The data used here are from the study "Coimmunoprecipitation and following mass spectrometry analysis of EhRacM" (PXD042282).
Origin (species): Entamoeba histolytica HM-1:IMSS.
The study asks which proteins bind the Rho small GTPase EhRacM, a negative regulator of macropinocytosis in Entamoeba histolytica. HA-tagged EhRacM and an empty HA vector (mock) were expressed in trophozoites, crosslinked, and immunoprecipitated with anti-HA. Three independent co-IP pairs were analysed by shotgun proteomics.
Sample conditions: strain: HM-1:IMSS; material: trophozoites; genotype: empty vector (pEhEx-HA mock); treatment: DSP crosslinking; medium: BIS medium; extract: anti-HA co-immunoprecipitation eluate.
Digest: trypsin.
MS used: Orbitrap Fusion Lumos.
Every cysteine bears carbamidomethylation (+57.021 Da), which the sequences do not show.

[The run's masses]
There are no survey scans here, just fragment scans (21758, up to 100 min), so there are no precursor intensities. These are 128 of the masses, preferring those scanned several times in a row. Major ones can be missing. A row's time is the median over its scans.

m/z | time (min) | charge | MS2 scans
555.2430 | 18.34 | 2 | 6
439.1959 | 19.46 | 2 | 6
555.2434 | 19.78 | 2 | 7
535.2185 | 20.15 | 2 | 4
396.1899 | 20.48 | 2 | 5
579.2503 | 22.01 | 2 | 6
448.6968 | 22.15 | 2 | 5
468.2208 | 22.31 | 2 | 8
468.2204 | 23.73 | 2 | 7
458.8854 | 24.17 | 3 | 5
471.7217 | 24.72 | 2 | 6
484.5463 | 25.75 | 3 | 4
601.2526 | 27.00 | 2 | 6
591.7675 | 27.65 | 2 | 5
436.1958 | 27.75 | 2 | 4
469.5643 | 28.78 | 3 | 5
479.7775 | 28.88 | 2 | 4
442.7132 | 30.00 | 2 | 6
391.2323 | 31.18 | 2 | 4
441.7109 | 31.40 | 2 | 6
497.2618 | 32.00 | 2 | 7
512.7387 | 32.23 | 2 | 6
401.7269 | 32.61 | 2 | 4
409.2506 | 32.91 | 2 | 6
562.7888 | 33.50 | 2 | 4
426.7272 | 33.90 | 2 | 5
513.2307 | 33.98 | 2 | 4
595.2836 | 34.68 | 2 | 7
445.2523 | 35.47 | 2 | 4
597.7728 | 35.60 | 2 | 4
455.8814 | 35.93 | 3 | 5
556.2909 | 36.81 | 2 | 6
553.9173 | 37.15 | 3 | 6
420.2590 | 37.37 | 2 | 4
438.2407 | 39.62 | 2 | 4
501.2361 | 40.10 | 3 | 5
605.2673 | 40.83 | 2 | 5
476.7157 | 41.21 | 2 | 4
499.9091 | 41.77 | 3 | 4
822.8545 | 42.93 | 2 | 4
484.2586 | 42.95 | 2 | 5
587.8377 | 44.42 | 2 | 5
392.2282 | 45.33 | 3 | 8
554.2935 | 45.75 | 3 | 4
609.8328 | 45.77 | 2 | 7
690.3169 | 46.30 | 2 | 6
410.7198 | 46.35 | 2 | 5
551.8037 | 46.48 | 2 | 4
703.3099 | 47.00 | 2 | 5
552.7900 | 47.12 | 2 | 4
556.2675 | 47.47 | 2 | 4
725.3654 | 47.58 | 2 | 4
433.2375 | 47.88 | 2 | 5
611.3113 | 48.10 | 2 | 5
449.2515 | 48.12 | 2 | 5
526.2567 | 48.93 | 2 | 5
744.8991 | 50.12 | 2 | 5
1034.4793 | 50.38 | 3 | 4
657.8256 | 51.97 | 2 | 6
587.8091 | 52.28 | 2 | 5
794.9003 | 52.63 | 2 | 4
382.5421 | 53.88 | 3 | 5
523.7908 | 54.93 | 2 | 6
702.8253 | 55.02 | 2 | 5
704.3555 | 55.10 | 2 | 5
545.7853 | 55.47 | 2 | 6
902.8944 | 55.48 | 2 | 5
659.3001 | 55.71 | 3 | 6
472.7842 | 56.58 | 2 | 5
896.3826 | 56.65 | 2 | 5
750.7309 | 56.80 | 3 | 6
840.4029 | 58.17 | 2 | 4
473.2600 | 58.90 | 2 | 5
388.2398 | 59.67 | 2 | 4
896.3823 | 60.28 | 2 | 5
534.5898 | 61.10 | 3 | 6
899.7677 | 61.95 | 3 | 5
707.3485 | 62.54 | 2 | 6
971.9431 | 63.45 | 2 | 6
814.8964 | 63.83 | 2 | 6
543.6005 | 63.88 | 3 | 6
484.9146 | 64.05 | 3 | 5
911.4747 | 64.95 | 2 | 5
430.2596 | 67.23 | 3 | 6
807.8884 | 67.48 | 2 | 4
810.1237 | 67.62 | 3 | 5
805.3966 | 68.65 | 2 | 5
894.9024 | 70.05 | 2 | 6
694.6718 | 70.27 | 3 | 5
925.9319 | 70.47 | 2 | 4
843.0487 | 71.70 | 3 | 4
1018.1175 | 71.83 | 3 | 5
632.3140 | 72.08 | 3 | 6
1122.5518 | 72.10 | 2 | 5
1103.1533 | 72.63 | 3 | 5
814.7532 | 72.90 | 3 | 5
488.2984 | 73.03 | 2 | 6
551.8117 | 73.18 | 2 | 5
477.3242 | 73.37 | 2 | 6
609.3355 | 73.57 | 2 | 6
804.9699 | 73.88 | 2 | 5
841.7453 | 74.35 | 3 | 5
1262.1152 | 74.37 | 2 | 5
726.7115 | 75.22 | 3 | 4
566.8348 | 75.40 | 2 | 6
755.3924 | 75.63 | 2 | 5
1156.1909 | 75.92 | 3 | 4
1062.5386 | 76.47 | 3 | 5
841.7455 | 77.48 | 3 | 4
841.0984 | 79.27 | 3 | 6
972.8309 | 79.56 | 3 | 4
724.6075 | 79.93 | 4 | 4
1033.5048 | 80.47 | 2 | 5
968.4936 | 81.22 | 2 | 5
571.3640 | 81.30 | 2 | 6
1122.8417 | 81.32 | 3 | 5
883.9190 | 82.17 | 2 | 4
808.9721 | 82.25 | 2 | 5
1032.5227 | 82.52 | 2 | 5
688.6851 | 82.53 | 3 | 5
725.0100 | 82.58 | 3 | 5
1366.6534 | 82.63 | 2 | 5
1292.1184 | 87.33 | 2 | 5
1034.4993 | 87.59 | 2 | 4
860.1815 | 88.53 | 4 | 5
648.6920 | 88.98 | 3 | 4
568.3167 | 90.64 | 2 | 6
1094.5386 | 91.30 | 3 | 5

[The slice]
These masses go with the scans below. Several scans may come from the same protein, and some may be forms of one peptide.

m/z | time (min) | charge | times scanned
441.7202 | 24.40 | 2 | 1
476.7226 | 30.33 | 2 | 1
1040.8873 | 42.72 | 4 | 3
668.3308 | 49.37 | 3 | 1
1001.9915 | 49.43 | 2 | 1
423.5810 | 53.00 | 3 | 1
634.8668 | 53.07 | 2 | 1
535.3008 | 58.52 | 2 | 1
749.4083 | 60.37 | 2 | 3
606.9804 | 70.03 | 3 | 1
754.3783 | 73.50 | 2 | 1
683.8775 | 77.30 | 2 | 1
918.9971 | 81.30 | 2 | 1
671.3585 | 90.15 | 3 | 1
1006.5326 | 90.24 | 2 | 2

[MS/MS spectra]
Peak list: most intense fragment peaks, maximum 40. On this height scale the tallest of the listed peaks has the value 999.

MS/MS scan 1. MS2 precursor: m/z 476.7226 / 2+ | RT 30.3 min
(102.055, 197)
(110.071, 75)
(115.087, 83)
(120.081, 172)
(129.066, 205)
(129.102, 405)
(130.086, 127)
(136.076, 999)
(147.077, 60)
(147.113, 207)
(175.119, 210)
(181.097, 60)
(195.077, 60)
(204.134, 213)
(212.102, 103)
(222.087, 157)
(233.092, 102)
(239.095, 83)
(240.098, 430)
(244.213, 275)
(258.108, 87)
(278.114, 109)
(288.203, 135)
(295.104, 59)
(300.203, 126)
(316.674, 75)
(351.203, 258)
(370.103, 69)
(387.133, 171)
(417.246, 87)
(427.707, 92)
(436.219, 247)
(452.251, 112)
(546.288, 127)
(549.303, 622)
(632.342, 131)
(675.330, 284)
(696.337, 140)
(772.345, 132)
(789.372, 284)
Ions assigned: 175.119: y1+ | 288.203: y2+ | 417.246: y3+ | 546.288: y4+ | 675.330: y5+ | 789.372: y6+ | 278.114: b2+ | 772.345: y6-NH3+ | 102.055: imm(E) | 136.076: imm(Y)
Sequence: YNEEEIR (99%)
Source protein: Peptidase M3A/M3B catalytic domain-containing protein (EHI_001080, C4M1I8)

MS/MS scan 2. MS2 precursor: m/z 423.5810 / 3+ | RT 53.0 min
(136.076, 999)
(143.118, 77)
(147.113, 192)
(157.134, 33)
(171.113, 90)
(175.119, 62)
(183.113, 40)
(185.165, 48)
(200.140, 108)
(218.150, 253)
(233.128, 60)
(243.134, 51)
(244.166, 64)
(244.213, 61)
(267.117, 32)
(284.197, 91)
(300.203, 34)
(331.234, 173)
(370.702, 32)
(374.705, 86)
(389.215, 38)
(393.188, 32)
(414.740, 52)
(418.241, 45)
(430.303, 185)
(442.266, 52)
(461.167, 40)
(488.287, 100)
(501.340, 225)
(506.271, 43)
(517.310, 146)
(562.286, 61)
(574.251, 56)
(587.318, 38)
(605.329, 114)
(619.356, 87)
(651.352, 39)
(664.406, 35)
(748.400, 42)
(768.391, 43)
Ions assigned: 147.113: y1+ | 218.150: y2+ | 331.234: y3+ | 430.303: y4+ | 501.340: y5+ | 664.406: y6+ | 200.140: b2+ | 442.266: b4+ | 605.329: b5+ | 768.391: b6+ | 183.113: b2-NH3+ | 587.318: b5-H2O+ | 143.118: AV-CO internal | 171.113: AV internal | 243.134: IE internal | 284.197: AVL internal | 136.076: imm(Y)
Sequence: AKIEYYAVLAK (99%)
Source protein: 60S ribosomal protein L30, putative (EHI_065740, C4LZZ0)

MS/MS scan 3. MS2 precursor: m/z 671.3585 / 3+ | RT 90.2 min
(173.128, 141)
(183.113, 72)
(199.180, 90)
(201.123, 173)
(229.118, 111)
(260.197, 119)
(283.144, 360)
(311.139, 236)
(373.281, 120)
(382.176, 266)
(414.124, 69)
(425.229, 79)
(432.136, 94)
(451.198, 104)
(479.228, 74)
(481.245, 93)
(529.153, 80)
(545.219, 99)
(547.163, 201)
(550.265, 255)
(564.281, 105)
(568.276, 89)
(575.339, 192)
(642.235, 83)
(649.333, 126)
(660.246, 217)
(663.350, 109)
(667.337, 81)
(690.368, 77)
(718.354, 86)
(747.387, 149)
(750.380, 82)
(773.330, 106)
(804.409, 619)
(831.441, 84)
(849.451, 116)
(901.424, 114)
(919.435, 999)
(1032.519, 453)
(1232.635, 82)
Ions assigned: 260.197: y2+ | 373.281: y3+ | 575.339: y5+ | 690.368: y6+ | 747.387: y7+ | 804.409: y8+ | 919.435: y9+ | 1032.519: y10+ | 1232.635: y12+ | 311.139: b2+ | 382.176: b3+ | 481.245: b4+ | 568.276: b5+ | 901.424: y9-H2O+ | 550.265: b5-H2O+ | 649.333: b6-H2O+ | 849.451: b8-H2O+ | 283.144: a2+ | 173.128: LS-CO internal | 183.113: LS-H2O internal | 201.123: LS internal | 229.118: ID internal
Sequence: YFAVSVLSIIDGGDSDILK (99%)
Source protein: 60S ribosomal protein L30, putative (EHI_065740, C4LZZ0)

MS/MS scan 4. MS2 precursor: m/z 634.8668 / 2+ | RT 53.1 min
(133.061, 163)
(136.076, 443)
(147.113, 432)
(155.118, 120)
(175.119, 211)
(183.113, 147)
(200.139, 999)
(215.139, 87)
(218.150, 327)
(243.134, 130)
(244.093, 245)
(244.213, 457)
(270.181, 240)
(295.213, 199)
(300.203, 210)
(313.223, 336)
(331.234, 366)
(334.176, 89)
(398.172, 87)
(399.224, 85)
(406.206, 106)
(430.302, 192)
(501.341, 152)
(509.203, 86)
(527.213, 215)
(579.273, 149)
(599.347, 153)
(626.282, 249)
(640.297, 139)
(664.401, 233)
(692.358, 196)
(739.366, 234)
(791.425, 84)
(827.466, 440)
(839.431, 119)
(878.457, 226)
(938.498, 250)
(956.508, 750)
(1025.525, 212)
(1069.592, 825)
The same neutral mass as scan 2, in a different charge state and at about the same time. The peaks in common include that scan's b2+, y1+, y2+, y3+, y4+, y5+ and y6+.
Ions assigned: 147.113: y1+ | 218.150: y2+ | 331.234: y3+ | 430.302: y4+ | 501.341: y5+ | 664.401: y6+ | 827.466: y7+ | 956.508: y8+ | 1069.592: y9+ | 599.347: y10++ | 200.139: b2+ | 313.223: b3+ | 839.431: b7+ | 938.498: b8+ | 183.113: b2-NH3+ | 295.213: b3-H2O+ | 215.139: IE-CO internal | 243.134: IE internal | 334.176: YAV internal | 398.172: YYA internal | 527.213: EYYA internal | 136.076: imm(Y)
Sequence: AKIEYYAVLAK (99%)
Source protein: 60S ribosomal protein L30, putative (EHI_065740, C4LZZ0)

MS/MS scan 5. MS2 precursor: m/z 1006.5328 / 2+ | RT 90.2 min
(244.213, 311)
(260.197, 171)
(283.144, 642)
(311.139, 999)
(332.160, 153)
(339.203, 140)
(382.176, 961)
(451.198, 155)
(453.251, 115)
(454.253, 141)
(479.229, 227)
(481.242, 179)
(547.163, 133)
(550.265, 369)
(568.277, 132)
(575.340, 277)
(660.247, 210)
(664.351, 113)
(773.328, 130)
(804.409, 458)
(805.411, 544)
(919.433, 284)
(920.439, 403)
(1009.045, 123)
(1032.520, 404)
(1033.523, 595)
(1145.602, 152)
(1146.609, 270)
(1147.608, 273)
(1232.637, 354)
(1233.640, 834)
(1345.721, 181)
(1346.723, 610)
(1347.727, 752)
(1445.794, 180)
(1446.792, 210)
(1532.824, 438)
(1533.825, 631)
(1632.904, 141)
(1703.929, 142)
The same neutral mass as scan 3, at another charge and at about the same time. Shared peaks include scan 3's b4+, b5+, y2+, y5+, y8+, y9+, y10+ and y12+.
Ions assigned: 260.197: y2+ | 575.340: y5+ | 804.409: y8+ | 919.433: y9+ | 1032.520: y10+ | 1145.602: y11+ | 1232.637: y12+ | 1345.721: y13+ | 311.139: b2+ | 382.176: b3+ | 481.242: b4+ | 568.277: b5+ | 550.265: b5-H2O+ | 283.144: a2+ | 453.251: a4+
Sequence: YFAVSVLSIIDGGDSDILK (99%)
Source protein: 60S ribosomal protein L30, putative (EHI_065740, C4LZZ0)

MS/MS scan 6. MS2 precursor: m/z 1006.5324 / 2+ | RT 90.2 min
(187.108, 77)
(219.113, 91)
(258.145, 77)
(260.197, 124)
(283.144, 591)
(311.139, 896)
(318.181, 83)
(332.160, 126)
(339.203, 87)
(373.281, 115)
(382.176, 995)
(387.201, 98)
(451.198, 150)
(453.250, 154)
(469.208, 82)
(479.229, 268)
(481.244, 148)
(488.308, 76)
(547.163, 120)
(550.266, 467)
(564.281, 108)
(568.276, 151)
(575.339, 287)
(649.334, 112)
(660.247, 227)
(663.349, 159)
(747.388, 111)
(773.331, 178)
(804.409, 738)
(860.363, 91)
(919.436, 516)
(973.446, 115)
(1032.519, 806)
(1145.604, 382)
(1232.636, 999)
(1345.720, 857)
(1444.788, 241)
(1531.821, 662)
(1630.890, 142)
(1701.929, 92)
Same precursor as scan 5 and at about the same time. Shared peaks include scan 5's y2+, y5+, y8+, y9+, y10+, y11+, y12+ and y13+.
Ions assigned: 260.197: y2+ | 373.281: y3+ | 488.308: y4+ | 575.339: y5+ | 747.388: y7+ | 804.409: y8+ | 919.436: y9+ | 1032.519: y10+ | 1145.604: y11+ | 1232.636: y12+ | 1345.720: y13+ | 1444.788: y14+ | 1531.821: y15+ | 1630.890: y16+ | 1701.929: y17+ | 311.139: b2+ | 382.176: b3+ | 481.244: b4+ | 568.276: b5+ | 550.266: b5-H2O+ | 649.334: b6-H2O+ | 283.144: a2+ | 453.250: a4+ | 187.108: VS internal | 219.113: FA internal | 258.145: AVS internal | 318.181: FAV internal
Sequence: YFAVSVLSIIDGGDSDILK (99%)
Source protein: 60S ribosomal protein L30, putative (EHI_065740, C4LZZ0)

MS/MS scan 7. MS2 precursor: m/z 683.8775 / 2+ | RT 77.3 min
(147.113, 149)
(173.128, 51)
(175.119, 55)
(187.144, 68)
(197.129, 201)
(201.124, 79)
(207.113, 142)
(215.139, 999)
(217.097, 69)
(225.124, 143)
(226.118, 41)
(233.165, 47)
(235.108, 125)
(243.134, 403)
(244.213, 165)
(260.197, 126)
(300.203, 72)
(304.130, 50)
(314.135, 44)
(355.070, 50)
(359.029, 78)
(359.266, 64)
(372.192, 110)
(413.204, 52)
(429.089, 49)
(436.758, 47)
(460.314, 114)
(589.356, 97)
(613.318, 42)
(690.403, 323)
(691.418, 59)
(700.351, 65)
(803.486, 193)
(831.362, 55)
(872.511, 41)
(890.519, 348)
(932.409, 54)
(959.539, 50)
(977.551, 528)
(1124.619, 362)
Ions assigned: 147.113: y1+ | 260.197: y2+ | 359.266: y3+ | 460.314: y4+ | 589.356: y5+ | 690.403: y6+ | 803.486: y7+ | 890.519: y8+ | 977.551: y9+ | 1124.619: y10+ | 243.134: b2+ | 872.511: y8-H2O+ | 436.758: y8-H2O++ | 959.539: y9-H2O+ | 225.124: b2-H2O+ | 372.192: b3-H2O+ | 215.139: a2+ | 173.128: SL-CO internal | 201.124: SL internal | 207.113: FS-CO internal | 217.097: FS-H2O internal | 235.108: FS internal
Sequence: ELFSSLTETVLK (99%)
Source protein: HEAT repeat domain containing protein (EHI_146520, C4MA08)

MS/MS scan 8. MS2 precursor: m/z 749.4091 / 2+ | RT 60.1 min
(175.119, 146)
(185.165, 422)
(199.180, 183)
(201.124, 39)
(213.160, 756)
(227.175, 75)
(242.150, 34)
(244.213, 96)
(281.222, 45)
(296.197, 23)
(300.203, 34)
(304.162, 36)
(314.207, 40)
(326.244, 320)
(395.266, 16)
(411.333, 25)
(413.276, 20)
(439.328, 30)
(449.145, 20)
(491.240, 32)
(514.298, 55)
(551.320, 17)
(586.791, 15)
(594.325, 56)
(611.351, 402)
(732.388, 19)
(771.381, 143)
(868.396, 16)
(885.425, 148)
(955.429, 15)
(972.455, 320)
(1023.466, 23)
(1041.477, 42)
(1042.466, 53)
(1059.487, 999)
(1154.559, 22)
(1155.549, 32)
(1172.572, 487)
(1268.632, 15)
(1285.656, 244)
Ions assigned: 175.119: y1+ | 304.162: y2+ | 514.298: y4+ | 611.351: y5+ | 771.381: y6+ | 885.425: y7+ | 972.455: y8+ | 1059.487: y9+ | 1172.572: y10+ | 586.791: y10++ | 1285.656: y11+ | 213.160: b2+ | 326.244: b3+ | 439.328: b4+ | 594.325: y5-NH3+ | 868.396: y7-NH3+ | 955.429: y8-NH3+ | 1041.477: y9-H2O+ | 1042.466: y9-NH3+ | 1154.559: y10-H2O+ | 1155.549: y10-NH3+ | 1268.632: y11-NH3+ | 185.165: a2+ | 411.333: a4+ | 199.180: II-CO internal | 201.124: IS internal | 227.175: II internal | 296.197: IIS-H2O internal | 314.207: IIS internal | 413.276: VIIS internal | 449.145: SSNC internal
Sequence: LVIISSNCPPLER (99%)
Source protein: 60S ribosomal protein L30, putative (EHI_065740, C4LZZ0)

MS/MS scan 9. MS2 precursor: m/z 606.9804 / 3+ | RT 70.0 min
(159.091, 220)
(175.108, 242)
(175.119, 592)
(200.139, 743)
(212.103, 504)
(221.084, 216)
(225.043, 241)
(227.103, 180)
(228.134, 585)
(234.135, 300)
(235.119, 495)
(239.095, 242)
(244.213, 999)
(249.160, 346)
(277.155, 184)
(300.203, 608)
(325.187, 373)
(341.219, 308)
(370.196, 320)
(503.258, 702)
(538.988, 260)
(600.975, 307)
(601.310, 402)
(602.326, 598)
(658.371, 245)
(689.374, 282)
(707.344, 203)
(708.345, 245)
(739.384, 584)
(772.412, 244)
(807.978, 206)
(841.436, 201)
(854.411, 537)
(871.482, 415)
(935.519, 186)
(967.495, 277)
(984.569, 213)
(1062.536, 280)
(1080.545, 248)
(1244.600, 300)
Ions assigned: 175.119: y1+ | 503.258: y4+ | 602.326: y5+ | 739.384: y6+ | 370.196: y6++ | 854.411: y7+ | 967.495: y8+ | 1244.600: y10+ | 841.436: y14++ | 235.119: b2+ | 689.374: b6+ | 1080.545: b9+ | 1062.536: b9-H2O+ | 600.975: parent-H2O+++ | 601.310: parent-NH3+++ | 200.139: NI-CO internal | 212.103: PN internal | 228.134: NI internal | 249.160: YL-CO internal | 277.155: YL internal | 325.187: PNI internal | 341.219: NII internal
Sequence: HPNIINYLDHVVNDR (99%)
Source protein: HEAT repeat domain containing protein (EHI_146520, C4MA08)

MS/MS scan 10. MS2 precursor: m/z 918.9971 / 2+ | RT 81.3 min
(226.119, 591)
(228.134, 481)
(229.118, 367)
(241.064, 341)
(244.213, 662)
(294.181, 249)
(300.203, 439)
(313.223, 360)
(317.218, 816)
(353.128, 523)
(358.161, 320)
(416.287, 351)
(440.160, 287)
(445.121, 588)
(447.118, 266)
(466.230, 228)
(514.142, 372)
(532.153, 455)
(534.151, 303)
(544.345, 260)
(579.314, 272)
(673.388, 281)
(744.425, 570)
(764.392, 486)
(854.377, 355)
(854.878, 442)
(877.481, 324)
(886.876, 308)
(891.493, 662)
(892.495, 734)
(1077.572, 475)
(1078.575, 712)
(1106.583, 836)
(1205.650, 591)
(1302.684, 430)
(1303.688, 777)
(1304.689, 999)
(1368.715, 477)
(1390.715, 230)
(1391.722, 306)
Ions assigned: 294.181: y2+ | 466.230: y4+ | 579.314: y5+ | 764.392: y7+ | 877.481: y8+ | 1106.583: y10+ | 1205.650: y11+ | 1368.715: y12+ | 228.134: b3+
Sequence: LGGLQYVTQLGQLGDFK (99%)
Source protein: HEAT repeat domain containing protein (EHI_146520, C4MA08)

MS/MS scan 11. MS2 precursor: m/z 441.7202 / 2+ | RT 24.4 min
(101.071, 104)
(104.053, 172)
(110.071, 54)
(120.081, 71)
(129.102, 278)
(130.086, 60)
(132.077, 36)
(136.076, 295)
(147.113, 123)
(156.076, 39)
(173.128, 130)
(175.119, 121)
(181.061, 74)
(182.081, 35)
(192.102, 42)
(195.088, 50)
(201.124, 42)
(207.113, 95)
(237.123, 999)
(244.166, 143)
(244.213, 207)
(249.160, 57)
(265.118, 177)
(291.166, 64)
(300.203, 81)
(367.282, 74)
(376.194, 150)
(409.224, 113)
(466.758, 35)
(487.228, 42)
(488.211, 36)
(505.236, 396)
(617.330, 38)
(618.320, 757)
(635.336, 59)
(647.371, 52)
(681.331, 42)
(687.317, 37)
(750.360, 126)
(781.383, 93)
Ions assigned: 175.119: y1+ | 376.194: y3+ | 505.236: y4+ | 618.320: y5+ | 781.383: y6+ | 265.118: b2+ | 487.228: y4-H2O+ | 488.211: y4-NH3+ | 237.123: a2+ | 136.076: imm(Y)
Sequence: TYIESNR (99%)
Source protein: HEAT repeat domain containing protein (EHI_146520, C4MA08)

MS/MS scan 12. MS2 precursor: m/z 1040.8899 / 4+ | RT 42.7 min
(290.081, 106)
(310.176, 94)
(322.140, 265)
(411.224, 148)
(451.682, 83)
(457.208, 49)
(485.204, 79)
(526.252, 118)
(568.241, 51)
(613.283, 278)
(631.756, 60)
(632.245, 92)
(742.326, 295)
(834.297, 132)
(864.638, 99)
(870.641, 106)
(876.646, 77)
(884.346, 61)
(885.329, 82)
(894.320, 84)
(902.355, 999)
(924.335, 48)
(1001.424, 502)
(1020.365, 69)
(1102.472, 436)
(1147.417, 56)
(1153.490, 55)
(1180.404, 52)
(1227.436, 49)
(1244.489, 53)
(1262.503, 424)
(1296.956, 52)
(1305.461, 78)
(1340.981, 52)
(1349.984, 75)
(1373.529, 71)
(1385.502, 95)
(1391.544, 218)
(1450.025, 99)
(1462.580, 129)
Ions assigned: none
Sequence: no peptide assigned

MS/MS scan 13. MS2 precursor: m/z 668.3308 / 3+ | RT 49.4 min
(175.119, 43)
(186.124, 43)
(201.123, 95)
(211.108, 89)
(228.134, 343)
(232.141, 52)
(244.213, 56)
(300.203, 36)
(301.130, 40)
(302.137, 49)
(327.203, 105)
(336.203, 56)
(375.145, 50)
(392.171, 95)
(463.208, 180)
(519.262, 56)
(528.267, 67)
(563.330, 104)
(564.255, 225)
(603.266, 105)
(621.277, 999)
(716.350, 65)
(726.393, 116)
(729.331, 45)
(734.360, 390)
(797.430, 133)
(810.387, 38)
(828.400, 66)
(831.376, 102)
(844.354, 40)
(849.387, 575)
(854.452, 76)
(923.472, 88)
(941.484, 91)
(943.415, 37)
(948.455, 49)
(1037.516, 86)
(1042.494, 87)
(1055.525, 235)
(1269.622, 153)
Ions assigned: 175.119: y1+ | 232.141: y2+ | 392.171: y3+ | 463.208: y4+ | 564.255: y5+ | 621.277: y6+ | 734.360: y7+ | 849.387: y8+ | 948.455: y9+ | 228.134: b2+ | 327.203: b3+ | 563.330: b5+ | 726.393: b6+ | 797.430: b7+ | 854.452: b8+ | 941.484: b9+ | 1055.525: b10+ | 528.267: b10++ | 1269.622: b12+ | 375.145: y3-NH3+ | 603.266: y6-H2O+ | 302.137: y6-H2O++ | 716.350: y7-H2O+ | 831.376: y8-H2O+ | 211.108: b2-NH3+ | 923.472: b9-H2O+ | 1037.516: b10-H2O+ | 519.262: b10-H2O++ | 301.130: HY internal | 336.203: VVH internal
Sequence: VQVVHYAGSNVDLGTACGR (99%)
Source protein: 60S ribosomal protein L30, putative (EHI_065740, C4LZZ0)

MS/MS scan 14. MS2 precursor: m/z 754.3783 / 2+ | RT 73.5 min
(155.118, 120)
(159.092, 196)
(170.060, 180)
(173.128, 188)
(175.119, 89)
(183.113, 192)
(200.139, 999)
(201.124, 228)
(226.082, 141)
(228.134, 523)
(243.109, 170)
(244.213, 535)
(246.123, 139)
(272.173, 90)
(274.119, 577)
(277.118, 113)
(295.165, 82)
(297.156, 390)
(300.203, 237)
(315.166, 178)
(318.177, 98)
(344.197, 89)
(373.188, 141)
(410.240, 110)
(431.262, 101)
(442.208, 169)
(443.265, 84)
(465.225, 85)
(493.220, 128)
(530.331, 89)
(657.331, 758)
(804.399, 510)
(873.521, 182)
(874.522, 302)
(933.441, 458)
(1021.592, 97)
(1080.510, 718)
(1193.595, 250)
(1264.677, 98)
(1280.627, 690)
Ions assigned: 175.119: y1+ | 272.173: y2+ | 657.331: y6+ | 804.399: y7+ | 933.441: y8+ | 1080.510: y9+ | 1193.595: y10+ | 1280.627: y11+ | 228.134: b2+ | 315.166: b3+ | 297.156: b3-H2O+ | 410.240: b4-H2O+ | 200.139: a2+ | 173.128: IS-CO internal | 183.113: IS-H2O internal | 201.124: IS internal | 277.118: FE internal
Sequence: NISLFEFPSSNPR (99%)
Source protein: HEAT repeat domain containing protein (EHI_146520, C4MA08)
Likely also present: NQDQFPFVVLGNK/2 at m/z 753.39, with 243.109: b2+ | 318.177: y3+ | 431.262: y4+ | 530.331: y5+ | 873.521: y8+

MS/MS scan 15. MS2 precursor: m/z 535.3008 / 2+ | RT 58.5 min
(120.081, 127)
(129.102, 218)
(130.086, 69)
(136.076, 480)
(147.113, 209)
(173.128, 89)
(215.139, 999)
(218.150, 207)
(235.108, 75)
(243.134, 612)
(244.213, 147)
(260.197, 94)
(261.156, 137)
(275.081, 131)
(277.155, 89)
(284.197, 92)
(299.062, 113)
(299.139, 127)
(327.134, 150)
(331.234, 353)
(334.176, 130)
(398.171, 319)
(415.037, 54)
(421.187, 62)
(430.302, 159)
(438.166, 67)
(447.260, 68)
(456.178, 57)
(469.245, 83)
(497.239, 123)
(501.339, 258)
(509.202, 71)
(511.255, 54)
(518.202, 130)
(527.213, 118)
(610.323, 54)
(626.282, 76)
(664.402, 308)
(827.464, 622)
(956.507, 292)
Relative to scan 4, the neutral mass is about 199.13 Da lighter. Shared peaks include scan 4's y1+, y2+, y3+, y4+, y5+, y6+, y7+ and y8+.
Ions assigned: 147.113: y1+ | 218.150: y2+ | 331.234: y3+ | 430.302: y4+ | 501.339: y5+ | 664.402: y6+ | 827.464: y7+ | 956.507: y8+ | 243.134: b2+ | 129.102: y1-H2O+ | 130.086: y1-NH3+ | 215.139: a2+ | 235.108: YA internal | 284.197: AVL internal | 299.139: YY-CO internal | 327.134: YY internal | 334.176: YAV internal | 398.171: YYA internal | 438.166: EYY-H2O internal | 447.260: YAVL internal | 456.178: EYY internal | 497.239: YYAV internal | 527.213: EYYA internal | 136.076: imm(Y)
Sequence: IEYYAVLAK (99%)
Source protein: 60S ribosomal protein L30, putative (EHI_065740, C4LZZ0)

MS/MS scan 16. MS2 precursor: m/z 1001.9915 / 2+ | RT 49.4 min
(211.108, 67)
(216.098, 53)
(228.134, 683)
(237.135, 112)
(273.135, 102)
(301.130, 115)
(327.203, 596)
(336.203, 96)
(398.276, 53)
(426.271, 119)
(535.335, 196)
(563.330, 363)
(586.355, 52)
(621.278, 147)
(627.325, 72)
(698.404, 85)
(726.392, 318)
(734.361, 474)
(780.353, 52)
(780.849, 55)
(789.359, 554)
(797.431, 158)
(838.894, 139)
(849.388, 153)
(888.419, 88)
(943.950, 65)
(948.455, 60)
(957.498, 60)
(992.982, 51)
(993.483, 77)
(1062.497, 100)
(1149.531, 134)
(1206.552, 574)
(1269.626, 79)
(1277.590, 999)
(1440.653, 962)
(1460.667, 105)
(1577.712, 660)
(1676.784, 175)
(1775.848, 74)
Same neutral mass as scan 13, at another charge and at about the same time. Shared peaks include that scan's b5+, b6+, b7+, b12+, y6+, y7+, y8+ and y9+.
Ions assigned: 621.278: y6+ | 734.361: y7+ | 849.388: y8+ | 948.455: y9+ | 1062.497: y10+ | 1149.531: y11+ | 1206.552: y12+ | 1277.590: y13+ | 1440.653: y14+ | 1577.712: y15+ | 789.359: y15++ | 1676.784: y16+ | 838.894: y16++ | 1775.848: y17+ | 228.134: b2+ | 327.203: b3+ | 426.271: b4+ | 563.330: b5+ | 726.392: b6+ | 797.431: b7+ | 1269.626: b12+ | 780.353: y15-H2O++ | 780.849: y15-NH3++ | 943.950: y18-NH3++ | 211.108: b2-NH3+ | 398.276: a4+ | 535.335: a5+ | 992.982: parent-H2O++ | 993.483: parent-NH3++ | 216.098: AGS internal | 237.135: VH internal | 273.135: HY-CO internal | 301.130: HY internal | 336.203: VVH internal
Sequence: VQVVHYAGSNVDLGTACGR (99%)
Source protein: 60S ribosomal protein L30, putative (EHI_065740, C4LZZ0)

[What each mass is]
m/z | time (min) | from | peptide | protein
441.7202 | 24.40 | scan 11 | TYIESNR | HEAT repeat domain containing protein (C4MA08)
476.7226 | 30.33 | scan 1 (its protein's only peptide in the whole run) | YNEEEIR | Peptidase M3A/M3B catalytic domain-containing protein (C4M1I8) (rests on one peptide)
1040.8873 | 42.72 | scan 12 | unknown | -
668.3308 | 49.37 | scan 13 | VQVVHYAGSNVDLGTACGR | 60S ribosomal protein L30, putative (C4LZZ0)
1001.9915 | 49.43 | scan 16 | VQVVHYAGSNVDLGTACGR | 60S ribosomal protein L30, putative (C4LZZ0)
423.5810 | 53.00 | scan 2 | AKIEYYAVLAK | 60S ribosomal protein L30, putative (C4LZZ0)
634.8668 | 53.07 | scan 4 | AKIEYYAVLAK | 60S ribosomal protein L30, putative (C4LZZ0)
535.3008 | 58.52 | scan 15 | IEYYAVLAK | 60S ribosomal protein L30, putative (C4LZZ0)
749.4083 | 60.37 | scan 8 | LVIISSNCPPLER | 60S ribosomal protein L30, putative (C4LZZ0)
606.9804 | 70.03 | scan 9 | HPNIINYLDHVVNDR | HEAT repeat domain containing protein (C4MA08)
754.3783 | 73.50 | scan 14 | NISLFEFPSSNPR | HEAT repeat domain containing protein (C4MA08)
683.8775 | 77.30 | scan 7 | ELFSSLTETVLK | HEAT repeat domain containing protein (C4MA08)
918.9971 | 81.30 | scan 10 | LGGLQYVTQLGQLGDFK | HEAT repeat domain containing protein (C4MA08)
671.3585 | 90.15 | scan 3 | YFAVSVLSIIDGGDSDILK | 60S ribosomal protein L30, putative (C4LZZ0)
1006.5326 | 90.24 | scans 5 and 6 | YFAVSVLSIIDGGDSDILK | 60S ribosomal protein L30, putative (C4LZZ0)

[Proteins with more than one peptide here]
- Scans 2, 3, 4, 5, 6, 8, 13, 15 and 16: 5 peptides of 60S ribosomal protein L30, putative (EHI_065740, C4LZZ0). These scans cover residues 45-106 of its 109 residues.
- Scans 7, 9, 10, 11 and 14: 5 peptides of HEAT repeat domain containing protein (EHI_146520, C4MA08). These scans cover residues 43-55, 70-84, 150-173 and 484-495 of its 715 residues.